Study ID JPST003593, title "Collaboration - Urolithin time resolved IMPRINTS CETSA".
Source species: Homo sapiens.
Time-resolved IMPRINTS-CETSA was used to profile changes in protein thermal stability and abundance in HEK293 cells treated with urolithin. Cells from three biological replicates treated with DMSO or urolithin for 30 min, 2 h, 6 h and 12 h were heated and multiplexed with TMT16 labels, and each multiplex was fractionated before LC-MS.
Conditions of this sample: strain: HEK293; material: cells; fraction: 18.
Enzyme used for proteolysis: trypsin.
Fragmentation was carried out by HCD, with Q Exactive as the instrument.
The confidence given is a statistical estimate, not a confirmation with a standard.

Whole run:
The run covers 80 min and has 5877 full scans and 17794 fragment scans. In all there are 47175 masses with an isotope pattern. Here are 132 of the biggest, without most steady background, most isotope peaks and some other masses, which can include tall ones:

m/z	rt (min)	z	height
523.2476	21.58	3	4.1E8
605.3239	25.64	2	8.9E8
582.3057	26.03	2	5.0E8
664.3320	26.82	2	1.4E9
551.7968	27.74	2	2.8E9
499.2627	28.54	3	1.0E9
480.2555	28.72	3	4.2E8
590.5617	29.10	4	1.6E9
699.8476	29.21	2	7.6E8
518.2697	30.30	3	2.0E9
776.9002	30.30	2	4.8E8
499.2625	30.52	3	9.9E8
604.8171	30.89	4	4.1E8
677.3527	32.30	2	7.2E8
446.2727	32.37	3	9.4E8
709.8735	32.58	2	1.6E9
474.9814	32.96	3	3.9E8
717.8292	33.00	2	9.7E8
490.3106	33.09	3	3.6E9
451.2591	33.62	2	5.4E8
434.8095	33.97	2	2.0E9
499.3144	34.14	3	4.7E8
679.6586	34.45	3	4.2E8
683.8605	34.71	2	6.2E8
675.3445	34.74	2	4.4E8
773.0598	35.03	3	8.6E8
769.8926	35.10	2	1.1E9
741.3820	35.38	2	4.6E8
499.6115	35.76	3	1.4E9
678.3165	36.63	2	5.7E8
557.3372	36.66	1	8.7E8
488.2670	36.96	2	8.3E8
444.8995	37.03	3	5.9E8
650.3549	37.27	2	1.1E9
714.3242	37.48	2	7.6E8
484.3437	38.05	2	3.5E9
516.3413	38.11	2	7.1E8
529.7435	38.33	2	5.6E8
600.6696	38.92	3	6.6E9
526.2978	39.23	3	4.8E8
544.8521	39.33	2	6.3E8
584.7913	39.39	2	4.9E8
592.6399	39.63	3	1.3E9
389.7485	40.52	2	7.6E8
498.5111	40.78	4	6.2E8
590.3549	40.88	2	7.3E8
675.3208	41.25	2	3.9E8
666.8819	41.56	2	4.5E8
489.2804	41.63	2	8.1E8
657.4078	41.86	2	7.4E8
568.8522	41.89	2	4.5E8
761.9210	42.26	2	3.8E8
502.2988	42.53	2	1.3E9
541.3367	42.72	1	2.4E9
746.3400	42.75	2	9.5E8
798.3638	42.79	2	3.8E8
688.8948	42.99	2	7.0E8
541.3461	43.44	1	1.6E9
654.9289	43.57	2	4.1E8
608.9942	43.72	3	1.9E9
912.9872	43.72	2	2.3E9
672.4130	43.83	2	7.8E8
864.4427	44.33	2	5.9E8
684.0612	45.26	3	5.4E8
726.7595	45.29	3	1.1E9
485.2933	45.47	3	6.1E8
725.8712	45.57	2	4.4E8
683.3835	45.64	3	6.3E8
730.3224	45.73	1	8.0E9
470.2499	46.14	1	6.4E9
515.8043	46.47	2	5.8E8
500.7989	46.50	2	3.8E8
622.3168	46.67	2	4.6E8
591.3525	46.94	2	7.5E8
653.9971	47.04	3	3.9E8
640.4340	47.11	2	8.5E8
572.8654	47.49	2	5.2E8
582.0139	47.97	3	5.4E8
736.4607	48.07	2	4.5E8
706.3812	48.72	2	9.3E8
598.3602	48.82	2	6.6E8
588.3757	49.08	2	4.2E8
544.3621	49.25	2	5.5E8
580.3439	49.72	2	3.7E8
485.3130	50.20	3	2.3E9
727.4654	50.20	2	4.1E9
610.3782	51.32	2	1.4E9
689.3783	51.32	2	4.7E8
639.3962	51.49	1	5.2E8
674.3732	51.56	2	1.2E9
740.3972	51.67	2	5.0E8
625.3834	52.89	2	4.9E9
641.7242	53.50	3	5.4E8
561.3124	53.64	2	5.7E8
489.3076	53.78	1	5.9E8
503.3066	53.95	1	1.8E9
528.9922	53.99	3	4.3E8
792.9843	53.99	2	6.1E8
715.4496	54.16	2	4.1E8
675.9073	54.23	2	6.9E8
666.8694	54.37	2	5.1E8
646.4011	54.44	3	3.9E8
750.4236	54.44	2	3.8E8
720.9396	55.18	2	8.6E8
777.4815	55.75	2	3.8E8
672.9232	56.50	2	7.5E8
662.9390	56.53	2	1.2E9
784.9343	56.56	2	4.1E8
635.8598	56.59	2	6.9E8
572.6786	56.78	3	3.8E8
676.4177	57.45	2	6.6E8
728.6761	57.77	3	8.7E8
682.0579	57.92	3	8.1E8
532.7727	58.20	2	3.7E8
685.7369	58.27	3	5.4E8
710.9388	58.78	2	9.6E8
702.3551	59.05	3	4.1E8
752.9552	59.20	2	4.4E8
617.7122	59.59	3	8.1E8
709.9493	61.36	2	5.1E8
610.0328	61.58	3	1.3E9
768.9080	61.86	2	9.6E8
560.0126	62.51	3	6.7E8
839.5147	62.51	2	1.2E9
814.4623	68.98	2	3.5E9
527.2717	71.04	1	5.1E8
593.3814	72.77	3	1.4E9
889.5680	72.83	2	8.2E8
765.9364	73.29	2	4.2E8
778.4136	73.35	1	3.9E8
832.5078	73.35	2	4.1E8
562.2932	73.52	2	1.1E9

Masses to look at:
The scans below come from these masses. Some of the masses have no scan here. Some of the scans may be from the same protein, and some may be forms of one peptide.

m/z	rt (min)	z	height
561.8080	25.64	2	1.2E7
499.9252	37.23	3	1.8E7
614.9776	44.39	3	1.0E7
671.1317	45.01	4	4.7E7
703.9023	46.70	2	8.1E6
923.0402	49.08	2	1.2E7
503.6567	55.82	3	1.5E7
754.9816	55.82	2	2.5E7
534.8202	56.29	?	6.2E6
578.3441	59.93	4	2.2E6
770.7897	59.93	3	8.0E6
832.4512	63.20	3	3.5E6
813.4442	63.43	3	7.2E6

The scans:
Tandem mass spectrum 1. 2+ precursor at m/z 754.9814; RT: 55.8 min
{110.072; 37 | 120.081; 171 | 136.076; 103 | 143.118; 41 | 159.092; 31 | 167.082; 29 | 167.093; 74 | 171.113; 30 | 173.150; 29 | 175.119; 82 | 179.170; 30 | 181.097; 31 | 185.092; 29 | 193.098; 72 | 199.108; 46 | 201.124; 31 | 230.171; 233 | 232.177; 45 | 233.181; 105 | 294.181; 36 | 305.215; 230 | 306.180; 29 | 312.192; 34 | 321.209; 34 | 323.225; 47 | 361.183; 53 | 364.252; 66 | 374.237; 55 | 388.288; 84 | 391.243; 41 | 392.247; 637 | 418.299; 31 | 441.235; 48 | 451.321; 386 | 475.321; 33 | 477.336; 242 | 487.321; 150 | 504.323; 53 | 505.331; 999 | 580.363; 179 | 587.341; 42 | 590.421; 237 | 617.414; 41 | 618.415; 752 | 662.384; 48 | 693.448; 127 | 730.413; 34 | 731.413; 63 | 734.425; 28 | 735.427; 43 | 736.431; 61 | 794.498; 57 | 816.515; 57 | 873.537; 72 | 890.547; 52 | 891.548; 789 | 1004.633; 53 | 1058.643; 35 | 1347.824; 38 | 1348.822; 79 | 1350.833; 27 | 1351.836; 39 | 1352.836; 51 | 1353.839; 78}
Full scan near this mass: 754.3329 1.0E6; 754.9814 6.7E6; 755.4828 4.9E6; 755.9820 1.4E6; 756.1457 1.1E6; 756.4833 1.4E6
Peptide matches:
- [TMTpro]-SLLPTLEK[TMTpro] (low)
- [TMTpro]-SLIPTLEK[TMTpro] (low)
The I/L forms fit the peaks equally well.
Source protein: Protein Aster-C (GRAMD1C, Q8IYS0) (or a close relative)
Identified fragments (top candidate): {"internal PT-CO": 171.113, "internal PT-H2O": 181.097, "internal PT": 199.108, "internal LPT-H2O": 294.181, "whole tag": 305.215, "internal LPT": 312.192, "a1": 364.252, "b1": 392.247, "internal PTLE": 441.235, "y1": 451.321, "a2": 477.336, "b2-H2O": 487.321, "b2": 505.331, "y2": 580.363, "a3": 590.421, "b3": 618.415, "y3": 693.448, "y4": 794.498, "b5": 816.515, "y5-H2O": 873.537, "y5": 891.548, "y6": 1004.633, "b7": 1058.643}

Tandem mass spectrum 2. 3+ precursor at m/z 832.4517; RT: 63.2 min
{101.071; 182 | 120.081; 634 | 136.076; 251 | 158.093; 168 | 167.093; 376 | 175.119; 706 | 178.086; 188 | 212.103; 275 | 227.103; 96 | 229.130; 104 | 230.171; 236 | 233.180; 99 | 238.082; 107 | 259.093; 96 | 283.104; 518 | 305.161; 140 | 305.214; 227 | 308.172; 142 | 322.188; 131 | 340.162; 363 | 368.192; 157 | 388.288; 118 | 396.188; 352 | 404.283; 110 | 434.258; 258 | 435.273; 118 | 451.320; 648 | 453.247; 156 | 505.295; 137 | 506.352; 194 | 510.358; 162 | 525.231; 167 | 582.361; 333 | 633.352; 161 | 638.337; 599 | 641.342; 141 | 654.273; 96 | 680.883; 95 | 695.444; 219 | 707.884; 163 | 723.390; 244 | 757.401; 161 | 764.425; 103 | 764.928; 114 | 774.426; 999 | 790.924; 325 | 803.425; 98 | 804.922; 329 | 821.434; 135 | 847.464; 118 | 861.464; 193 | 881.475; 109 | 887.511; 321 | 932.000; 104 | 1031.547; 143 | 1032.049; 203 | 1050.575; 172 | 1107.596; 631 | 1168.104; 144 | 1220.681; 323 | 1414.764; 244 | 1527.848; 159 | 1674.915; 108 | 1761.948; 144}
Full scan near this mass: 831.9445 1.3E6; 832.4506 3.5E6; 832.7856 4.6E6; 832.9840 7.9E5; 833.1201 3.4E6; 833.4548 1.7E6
Peptide matches:
- [TMTpro]-EAQTSFLH[Carbamidomethyl]LGYLPNQLFR (fairly high)
Source protein: ATP-dependent RNA helicase DDX1 (DDX1, Q92499)
Identified fragments: {"imm Q": 101.071, "imm F": 120.081, "imm Y": 136.076, "y1-NH3": 158.093, "y1": 175.119, "internal PN": 212.103, "y2-NH3": 305.161, "whole tag": 305.214, "internal LH[Carbamidomethyl]": 308.172, "y2": 322.188, "internal PNQ": 340.162, "b1": 434.258, "y3": 435.273, "internal LPNQ": 453.247, "b2": 505.295, "b3": 633.352, "b8²⁺": 638.337, "y11²⁺": 707.884, "b10²⁺": 723.390, "y6-NH3": 757.401, "y12²⁺": 764.425, "y12²⁺ iso1": 764.928, "y6": 774.426, "b5-H2O": 803.425, "b11²⁺": 804.922, "b5": 821.434, "b12²⁺": 861.464, "y14²⁺": 881.475, "y7": 887.511, "y15²⁺": 932.000, "y17²⁺": 1031.547, "y17²⁺ iso1": 1032.049, "y8": 1050.575, "y9": 1107.596, "y10": 1220.681, "y11": 1414.764, "y12": 1527.848, "y13": 1674.915, "y14": 1761.948}

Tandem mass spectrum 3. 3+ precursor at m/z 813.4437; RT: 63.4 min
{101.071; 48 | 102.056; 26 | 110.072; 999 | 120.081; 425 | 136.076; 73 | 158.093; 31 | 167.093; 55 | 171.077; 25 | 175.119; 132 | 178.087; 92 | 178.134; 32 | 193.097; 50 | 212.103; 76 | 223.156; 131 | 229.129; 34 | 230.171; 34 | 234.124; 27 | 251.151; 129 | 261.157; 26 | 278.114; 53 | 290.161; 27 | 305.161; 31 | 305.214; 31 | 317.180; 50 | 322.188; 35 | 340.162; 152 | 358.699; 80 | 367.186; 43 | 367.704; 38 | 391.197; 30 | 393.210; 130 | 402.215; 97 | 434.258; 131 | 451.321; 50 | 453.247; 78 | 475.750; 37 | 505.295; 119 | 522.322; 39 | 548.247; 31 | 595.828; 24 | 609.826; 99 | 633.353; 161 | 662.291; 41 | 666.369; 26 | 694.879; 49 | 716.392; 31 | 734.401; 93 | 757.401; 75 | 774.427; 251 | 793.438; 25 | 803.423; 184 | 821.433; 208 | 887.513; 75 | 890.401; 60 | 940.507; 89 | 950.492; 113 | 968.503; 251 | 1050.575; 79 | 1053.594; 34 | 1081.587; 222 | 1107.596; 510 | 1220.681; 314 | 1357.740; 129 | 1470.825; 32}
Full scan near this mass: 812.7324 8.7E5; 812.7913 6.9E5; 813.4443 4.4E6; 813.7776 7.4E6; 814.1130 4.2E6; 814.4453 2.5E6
Against scan 2, this peptide measures about 57.02 Da lighter. The peaks in common include scan 2's b5, y1, y2, y6, y7, y8, y9 and y10. Moved by the same mass, divided by the ion's charge: that scan's b8²⁺ to 609.826, b10²⁺ to 694.879, y11 to 1357.740, y12 to 1470.825.
Peptide matches:
- [TMTpro]-EAQTSFLHLGYLPNQLFR (high)
Source protein: ATP-dependent RNA helicase DDX1 (DDX1, Q92499)
Identified fragments: {"imm Q": 101.071, "imm E": 102.056, "imm H": 110.072, "imm F": 120.081, "imm Y": 136.076, "y1-NH3": 158.093, "y1": 175.119, "internal PN": 212.103, "internal LH-CO": 223.156, "internal LH": 251.151, "y2-NH3": 305.161, "whole tag": 305.214, "y2": 322.188, "internal PNQ": 340.162, "b1": 434.258, "internal LPNQ": 453.247, "b2": 505.295, "b8²⁺": 609.826, "b3": 633.353, "b9²⁺": 666.369, "b10²⁺": 694.879, "b4-H2O": 716.392, "b4": 734.401, "y6-NH3": 757.401, "y6": 774.427, "a5": 793.438, "b5-H2O": 803.423, "b5": 821.433, "y7": 887.513, "a6": 940.507, "b6-H2O": 950.492, "b6": 968.503, "y8": 1050.575, "a7": 1053.594, "b7": 1081.587, "y9": 1107.596, "y10": 1220.681, "y11": 1357.740, "y12": 1470.825}

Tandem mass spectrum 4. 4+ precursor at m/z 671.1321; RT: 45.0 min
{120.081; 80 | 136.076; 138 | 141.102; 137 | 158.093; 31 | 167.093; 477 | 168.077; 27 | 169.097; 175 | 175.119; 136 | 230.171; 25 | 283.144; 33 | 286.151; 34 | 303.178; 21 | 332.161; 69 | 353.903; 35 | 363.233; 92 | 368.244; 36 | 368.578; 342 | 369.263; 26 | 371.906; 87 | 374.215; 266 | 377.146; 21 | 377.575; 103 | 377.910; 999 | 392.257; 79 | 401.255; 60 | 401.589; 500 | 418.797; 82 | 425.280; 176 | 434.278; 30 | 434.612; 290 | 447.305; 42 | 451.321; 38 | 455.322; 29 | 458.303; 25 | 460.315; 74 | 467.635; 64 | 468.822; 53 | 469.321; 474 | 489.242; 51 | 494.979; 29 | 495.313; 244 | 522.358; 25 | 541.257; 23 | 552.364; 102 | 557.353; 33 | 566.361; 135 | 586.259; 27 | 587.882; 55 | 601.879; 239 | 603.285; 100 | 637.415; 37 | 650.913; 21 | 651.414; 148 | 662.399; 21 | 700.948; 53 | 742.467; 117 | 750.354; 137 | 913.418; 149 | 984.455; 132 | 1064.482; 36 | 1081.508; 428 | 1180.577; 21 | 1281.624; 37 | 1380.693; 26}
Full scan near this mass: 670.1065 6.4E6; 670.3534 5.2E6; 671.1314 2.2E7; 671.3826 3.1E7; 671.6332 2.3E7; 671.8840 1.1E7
Peptide matches:
- [TMTpro]-K[TMTpro]VTH[Carbamidomethyl]AVVTVPAYFNDAQR (fairly high)
Source protein: Endoplasmic reticulum chaperone BiP (HSPA5, P11021)
Identified fragments: {"imm F": 120.081, "imm Y": 136.076, "internal PA-CO": 141.102, "y1-NH3": 158.093, "internal PA": 169.097, "y1": 175.119, "y2-NH3": 286.151, "y2": 303.178, "internal PAY": 332.161, "b1²⁺": 369.263, "y3": 374.215, "internal FND": 377.146, "b4³⁺": 377.910, "b5³⁺": 401.589, "b2²⁺": 418.797, "b6³⁺": 434.612, "b3-H2O²⁺": 460.315, "b7³⁺": 467.635, "b3²⁺": 469.321, "y4": 489.242, "y9²⁺": 541.257, "b4-H2O²⁺": 557.353, "b4²⁺": 566.361, "y5-NH3": 586.259, "b5²⁺": 601.879, "y5": 603.285, "b6²⁺": 651.414, "b7²⁺": 700.948, "b8-H2O²⁺": 742.467, "y6": 750.354, "y7": 913.418, "y8": 984.455, "y9-NH3": 1064.482, "y9": 1081.508, "y10": 1180.577, "y11": 1281.624, "y12": 1380.693}

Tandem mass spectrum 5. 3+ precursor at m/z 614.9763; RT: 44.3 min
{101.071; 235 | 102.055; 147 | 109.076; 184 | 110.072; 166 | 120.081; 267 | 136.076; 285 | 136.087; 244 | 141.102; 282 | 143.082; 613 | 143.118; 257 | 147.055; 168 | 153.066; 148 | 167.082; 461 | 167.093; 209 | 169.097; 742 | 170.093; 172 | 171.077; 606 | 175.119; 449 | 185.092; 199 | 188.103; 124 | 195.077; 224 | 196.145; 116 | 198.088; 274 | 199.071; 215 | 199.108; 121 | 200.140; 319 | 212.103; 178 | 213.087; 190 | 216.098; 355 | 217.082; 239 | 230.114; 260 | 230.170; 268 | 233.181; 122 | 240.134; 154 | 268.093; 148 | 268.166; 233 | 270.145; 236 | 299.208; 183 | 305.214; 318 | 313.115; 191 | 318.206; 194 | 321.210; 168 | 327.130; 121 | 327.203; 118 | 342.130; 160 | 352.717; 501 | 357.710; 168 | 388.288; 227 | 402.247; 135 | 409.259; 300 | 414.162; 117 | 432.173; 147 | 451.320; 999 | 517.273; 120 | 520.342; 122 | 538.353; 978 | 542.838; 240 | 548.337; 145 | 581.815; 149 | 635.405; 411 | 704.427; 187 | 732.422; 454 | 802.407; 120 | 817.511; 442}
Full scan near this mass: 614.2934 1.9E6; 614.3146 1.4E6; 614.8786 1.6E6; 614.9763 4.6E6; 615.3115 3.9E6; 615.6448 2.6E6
Peptide matches: no peptide assigned

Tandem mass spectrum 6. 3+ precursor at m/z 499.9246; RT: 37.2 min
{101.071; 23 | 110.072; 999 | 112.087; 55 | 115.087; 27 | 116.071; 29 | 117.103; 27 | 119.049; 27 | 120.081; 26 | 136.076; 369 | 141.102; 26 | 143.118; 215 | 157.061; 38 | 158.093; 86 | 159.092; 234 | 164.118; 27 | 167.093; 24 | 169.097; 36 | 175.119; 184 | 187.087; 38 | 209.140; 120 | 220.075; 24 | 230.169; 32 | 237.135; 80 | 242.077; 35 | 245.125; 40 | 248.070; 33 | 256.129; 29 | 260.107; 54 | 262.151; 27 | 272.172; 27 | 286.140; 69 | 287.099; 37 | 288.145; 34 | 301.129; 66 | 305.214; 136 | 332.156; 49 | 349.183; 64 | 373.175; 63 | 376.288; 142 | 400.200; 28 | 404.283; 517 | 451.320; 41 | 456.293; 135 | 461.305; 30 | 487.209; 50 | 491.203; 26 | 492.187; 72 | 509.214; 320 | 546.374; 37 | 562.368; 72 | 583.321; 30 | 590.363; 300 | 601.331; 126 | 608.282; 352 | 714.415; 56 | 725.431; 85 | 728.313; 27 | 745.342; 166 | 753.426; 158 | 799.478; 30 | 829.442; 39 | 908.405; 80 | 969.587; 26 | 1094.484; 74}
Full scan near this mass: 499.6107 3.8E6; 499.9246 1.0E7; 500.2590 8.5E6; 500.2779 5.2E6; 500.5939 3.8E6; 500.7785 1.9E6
Peptide matches:
- [TMTpro]-VWYHVC[Carbamidomethyl]SSR (high)
Source protein: ATP-dependent RNA helicase DDX1 (DDX1, Q92499)
Identified fragments: {"imm H": 110.072, "imm R-NH3": 112.087, "imm Y": 136.076, "y1-NH3": 158.093, "imm W": 159.092, "y1": 175.119, "internal HV-CO": 209.140, "internal C[Carbamidomethyl]S-CO": 220.075, "internal HV": 237.135, "y2-NH3": 245.125, "internal C[Carbamidomethyl]S": 248.070, "internal VC[Carbamidomethyl]": 260.107, "y2": 262.151, "internal YH": 301.129, "whole tag": 305.214, "y3-NH3": 332.156, "y3": 349.183, "y6²⁺": 373.175, "a1": 376.288, "internal YHV": 400.200, "b1": 404.283, "internal WYH": 487.209, "y4-H2O": 491.203, "y4-NH3": 492.187, "y4": 509.214, "a2": 562.368, "b2": 590.363, "y5": 608.282, "a3": 725.431, "y6-NH3": 728.313, "y6": 745.342, "b3": 753.426, "y7": 908.405, "y8": 1094.484}

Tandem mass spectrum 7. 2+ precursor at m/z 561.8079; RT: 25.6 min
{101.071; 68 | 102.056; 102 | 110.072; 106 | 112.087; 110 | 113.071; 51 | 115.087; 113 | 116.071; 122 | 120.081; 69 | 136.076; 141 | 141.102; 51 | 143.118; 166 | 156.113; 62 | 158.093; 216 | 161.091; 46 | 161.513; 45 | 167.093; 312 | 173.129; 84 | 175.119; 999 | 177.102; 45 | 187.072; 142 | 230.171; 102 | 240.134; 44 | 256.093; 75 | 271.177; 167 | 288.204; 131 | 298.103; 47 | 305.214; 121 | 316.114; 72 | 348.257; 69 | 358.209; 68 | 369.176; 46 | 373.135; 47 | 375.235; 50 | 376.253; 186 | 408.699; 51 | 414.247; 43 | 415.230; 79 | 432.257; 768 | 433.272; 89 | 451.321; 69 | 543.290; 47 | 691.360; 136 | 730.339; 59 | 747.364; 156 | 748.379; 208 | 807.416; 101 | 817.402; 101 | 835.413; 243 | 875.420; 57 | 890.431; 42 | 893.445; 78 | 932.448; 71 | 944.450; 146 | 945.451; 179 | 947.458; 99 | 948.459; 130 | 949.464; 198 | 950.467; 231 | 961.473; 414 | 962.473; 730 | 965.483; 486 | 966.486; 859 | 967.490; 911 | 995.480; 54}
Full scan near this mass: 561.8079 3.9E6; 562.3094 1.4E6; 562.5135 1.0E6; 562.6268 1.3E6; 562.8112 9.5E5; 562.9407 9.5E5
Peptide matches:
- [TMTpro]-AGEEGSIR (high)
Source protein: Cell adhesion molecule 1 (CADM1, Q9BY67)
Identified fragments: {"imm E": 102.056, "imm R-NH3": 112.087, "y1-NH3": 158.093, "y1": 175.119, "y2-NH3": 271.177, "y2": 288.204, "internal GEE-H2O": 298.103, "whole tag": 305.214, "internal GEE": 316.114, "a1": 348.257, "y3-NH3": 358.209, "internal GEEG": 373.135, "y3": 375.235, "b1": 376.253, "y4-H2O": 414.247, "y4-NH3": 415.230, "y4": 432.257, "b2": 433.272, "y5-H2O": 543.290, "b4": 691.360, "y7-NH3": 730.339, "y7": 747.364, "b5": 748.379, "a6": 807.416, "b6-H2O": 817.402, "b6": 835.413}

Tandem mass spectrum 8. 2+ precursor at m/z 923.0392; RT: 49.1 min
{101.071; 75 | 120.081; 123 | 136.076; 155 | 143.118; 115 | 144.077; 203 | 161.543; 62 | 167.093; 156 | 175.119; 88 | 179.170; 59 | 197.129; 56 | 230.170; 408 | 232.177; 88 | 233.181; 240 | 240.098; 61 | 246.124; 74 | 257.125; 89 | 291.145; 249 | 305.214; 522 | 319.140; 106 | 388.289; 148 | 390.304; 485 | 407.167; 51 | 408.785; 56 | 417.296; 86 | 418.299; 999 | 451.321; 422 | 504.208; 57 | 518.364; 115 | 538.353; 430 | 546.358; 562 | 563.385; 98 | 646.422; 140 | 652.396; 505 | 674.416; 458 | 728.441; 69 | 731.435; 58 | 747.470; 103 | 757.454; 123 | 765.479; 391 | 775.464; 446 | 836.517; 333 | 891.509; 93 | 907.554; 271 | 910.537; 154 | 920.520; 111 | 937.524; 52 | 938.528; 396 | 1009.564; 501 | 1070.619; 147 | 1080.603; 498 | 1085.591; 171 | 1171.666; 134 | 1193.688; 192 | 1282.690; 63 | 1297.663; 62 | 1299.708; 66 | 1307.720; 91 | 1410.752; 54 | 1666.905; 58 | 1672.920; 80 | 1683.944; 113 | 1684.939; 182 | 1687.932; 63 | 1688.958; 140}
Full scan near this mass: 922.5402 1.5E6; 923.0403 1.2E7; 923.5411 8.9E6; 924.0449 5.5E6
Peptide matches:
- [TMTpro]-LQQTYAALNSK[TMTpro] (high)
Source protein: Ras GTPase-activating-like protein IQGAP1 (IQGAP1, P46940)
Identified fragments: {"imm Q": 101.071, "imm Y": 136.076, "internal QQ": 257.125, "whole tag": 305.214, "a1": 390.304, "b1": 418.299, "y1": 451.321, "a2": 518.364, "y2": 538.353, "b2": 546.358, "a3": 646.422, "y3": 652.396, "b3": 674.416, "y4-H2O": 747.470, "b4-H2O": 757.454, "y4": 765.479, "b4": 775.464, "y5": 836.517, "y6": 907.554, "a5": 910.537, "b5-H2O": 920.520, "b5": 938.528, "b6": 1009.564, "y7": 1070.619, "b7": 1080.603, "y8": 1171.666, "b8": 1193.688, "y9-NH3": 1282.690, "b9": 1307.720, "y10-NH3": 1410.752}

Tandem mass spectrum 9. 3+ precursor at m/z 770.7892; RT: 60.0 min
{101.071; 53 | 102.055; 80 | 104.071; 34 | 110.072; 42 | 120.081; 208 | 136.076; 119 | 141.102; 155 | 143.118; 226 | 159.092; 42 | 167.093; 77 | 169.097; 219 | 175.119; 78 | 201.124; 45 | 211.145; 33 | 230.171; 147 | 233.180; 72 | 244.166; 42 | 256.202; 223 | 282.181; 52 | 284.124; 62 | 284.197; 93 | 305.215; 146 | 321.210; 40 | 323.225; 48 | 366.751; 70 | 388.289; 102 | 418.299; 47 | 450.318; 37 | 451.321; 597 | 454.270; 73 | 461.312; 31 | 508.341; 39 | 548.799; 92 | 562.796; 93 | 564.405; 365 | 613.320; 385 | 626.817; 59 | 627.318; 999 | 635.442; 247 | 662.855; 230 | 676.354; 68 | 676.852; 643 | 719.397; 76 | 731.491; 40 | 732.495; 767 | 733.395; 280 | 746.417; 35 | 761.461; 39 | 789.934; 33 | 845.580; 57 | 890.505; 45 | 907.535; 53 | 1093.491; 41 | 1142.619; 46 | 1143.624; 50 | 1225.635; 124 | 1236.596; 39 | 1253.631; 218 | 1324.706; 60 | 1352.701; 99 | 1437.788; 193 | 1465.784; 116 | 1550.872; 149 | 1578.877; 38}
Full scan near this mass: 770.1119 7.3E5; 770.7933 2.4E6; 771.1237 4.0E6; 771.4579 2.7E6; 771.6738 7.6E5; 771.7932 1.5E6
Peptide matches:
- [TMTpro]-RFGLEGC[Carbamidomethyl]EVLIPALK[TMTpro] (high)
Source protein: 2-oxoglutarate dehydrogenase complex component E1 (OGDH, Q02218)
Identified fragments: {"imm E": 102.055, "imm F": 120.081, "internal PA-CO": 141.102, "internal PA": 169.097, "internal IP": 211.145, "internal IPA": 282.181, "whole tag": 305.215, "y4²⁺": 366.751, "y1": 451.321, "b5²⁺": 454.270, "b1": 461.312, "b7²⁺": 562.796, "y2": 564.405, "b8²⁺": 627.318, "y3": 635.442, "b9²⁺": 676.852, "y4": 732.495, "b10²⁺": 733.395, "b4-NH3": 761.461, "b11²⁺": 789.934, "y5": 845.580, "b5-NH3": 890.505, "b5": 907.535, "a8": 1225.635, "b8-NH3": 1236.596, "b8": 1253.631, "a9": 1324.706, "b9": 1352.701, "a10": 1437.788, "b10": 1465.784, "a11": 1550.872, "b11": 1578.877}

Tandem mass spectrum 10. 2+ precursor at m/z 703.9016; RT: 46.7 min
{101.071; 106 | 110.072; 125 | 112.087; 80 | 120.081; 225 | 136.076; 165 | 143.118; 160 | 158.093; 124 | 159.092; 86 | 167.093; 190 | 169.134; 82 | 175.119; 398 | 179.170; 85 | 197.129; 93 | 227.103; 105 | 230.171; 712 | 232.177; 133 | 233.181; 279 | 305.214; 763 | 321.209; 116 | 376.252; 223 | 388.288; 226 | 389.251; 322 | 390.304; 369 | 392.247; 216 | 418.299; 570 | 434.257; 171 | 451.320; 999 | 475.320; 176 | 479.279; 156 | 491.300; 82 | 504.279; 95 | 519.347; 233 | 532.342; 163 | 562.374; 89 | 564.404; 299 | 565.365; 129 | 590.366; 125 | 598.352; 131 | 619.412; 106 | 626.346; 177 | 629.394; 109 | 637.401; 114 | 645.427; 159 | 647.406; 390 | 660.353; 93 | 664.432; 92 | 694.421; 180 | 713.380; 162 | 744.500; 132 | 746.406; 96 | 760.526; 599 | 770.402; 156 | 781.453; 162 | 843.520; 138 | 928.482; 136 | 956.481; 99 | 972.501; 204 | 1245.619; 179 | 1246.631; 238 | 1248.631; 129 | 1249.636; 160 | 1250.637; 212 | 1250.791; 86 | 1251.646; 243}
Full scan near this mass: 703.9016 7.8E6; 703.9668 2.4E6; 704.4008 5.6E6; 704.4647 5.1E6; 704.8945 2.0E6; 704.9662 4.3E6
Peptide matches:
- [TMTpro]-SSFSGWK[TMTpro] (high)
Source protein: Testis-expressed protein 10 (TEX10, Q9NXF1)
Identified fragments: {"imm F": 120.081, "imm W": 159.092, "whole tag": 305.214, "b1": 392.247, "y1": 451.320, "b2": 479.279, "a3": 598.352, "b3": 626.346, "y2": 637.401, "y3": 694.421, "b4": 713.380, "b5": 770.402, "y4": 781.453, "a6": 928.482, "b6": 956.481}
Probable second peptide in the scan: [TMTpro]-EPELEDLTR (2+), giving y1 175.119, y3 389.251, y4 504.279, b3 660.353, y6 746.406, y8 972.501

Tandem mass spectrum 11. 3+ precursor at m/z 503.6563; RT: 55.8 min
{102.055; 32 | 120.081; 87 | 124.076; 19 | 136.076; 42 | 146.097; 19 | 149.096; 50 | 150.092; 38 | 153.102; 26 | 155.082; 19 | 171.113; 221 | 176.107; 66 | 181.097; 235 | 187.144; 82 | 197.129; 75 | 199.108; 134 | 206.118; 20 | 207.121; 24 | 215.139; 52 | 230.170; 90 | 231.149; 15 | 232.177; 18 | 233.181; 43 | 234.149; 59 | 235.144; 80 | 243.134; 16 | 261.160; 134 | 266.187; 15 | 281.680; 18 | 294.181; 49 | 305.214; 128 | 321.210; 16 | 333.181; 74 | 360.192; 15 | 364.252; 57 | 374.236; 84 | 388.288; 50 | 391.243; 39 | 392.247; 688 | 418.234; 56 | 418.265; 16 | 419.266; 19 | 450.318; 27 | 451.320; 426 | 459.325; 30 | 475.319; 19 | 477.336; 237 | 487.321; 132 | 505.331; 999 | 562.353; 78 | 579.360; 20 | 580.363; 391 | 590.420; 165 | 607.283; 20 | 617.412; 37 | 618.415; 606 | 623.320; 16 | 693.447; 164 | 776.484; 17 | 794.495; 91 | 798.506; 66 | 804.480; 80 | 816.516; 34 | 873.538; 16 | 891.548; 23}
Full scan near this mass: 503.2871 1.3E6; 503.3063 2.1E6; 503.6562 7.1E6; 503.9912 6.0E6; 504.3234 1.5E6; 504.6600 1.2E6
Peptide matches:
- [TMTpro]-SLLPTLEK[TMTpro] (low)
- [TMTpro]-SLIPTLEK[TMTpro] (low)
The I/L forms fit the peaks equally well.
Source protein: Protein Aster-C (GRAMD1C, Q8IYS0) (or a close relative)
Identified fragments (top candidate): {"imm E": 102.055, "internal PT-CO": 171.113, "internal PT-H2O": 181.097, "internal TL-CO": 187.144, "internal TL-H2O": 197.129, "internal PT": 199.108, "internal TL": 215.139, "internal LE": 243.134, "y2-H2O²⁺": 281.680, "whole tag": 305.214, "a1": 364.252, "b1": 392.247, "y1": 451.320, "a2": 477.336, "b2-H2O": 487.321, "b2": 505.331, "y2-H2O": 562.353, "y2": 580.363, "a3": 590.420, "b3": 618.415, "y3": 693.447, "y4-H2O": 776.484, "y4": 794.495, "b5-H2O": 798.506, "b5": 816.516, "y5-H2O": 873.538, "y5": 891.548}

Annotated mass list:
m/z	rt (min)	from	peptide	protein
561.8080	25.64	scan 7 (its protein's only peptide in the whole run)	[TMTpro]-AGEEGSIR	CADM1 (rests on one peptide)
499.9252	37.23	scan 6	[TMTpro]-VWYHVC[Carbamidomethyl]SSR	DDX1
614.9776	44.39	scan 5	unassigned	-
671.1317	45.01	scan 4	[TMTpro]-K[TMTpro]VTH[Carbamidomethyl]AVVTVPAYFNDAQR	HSPA5
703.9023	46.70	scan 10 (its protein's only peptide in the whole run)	[TMTpro]-SSFSGWK[TMTpro]	TEX10 (rests on one peptide)
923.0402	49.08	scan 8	[TMTpro]-LQQTYAALNSK[TMTpro]	IQGAP1
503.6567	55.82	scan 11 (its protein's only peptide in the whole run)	[TMTpro]-SLLPTLEK[TMTpro] (I or L uncertain)	GRAMD1C (or a close relative) (rests on one peptide)
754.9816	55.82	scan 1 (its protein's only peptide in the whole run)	[TMTpro]-SLLPTLEK[TMTpro] (I or L uncertain)	GRAMD1C (or a close relative) (rests on one peptide)
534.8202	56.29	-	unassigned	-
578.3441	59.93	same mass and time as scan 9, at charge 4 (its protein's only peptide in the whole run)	[TMTpro]-RFGLEGC[Carbamidomethyl]EVLIPALK[TMTpro]	OGDH (rests on one peptide)
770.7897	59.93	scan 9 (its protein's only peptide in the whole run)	[TMTpro]-RFGLEGC[Carbamidomethyl]EVLIPALK[TMTpro]	OGDH (rests on one peptide)
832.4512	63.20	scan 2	[TMTpro]-EAQTSFLH[Carbamidomethyl]LGYLPNQLFR	DDX1
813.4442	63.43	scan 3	[TMTpro]-EAQTSFLHLGYLPNQLFR	DDX1

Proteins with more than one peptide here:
- Scans 2, 3 and 6: 2 peptides of ATP-dependent RNA helicase DDX1 (DDX1, Q92499). These scans cover residues 626-634 and 721-738 of its 740 residues.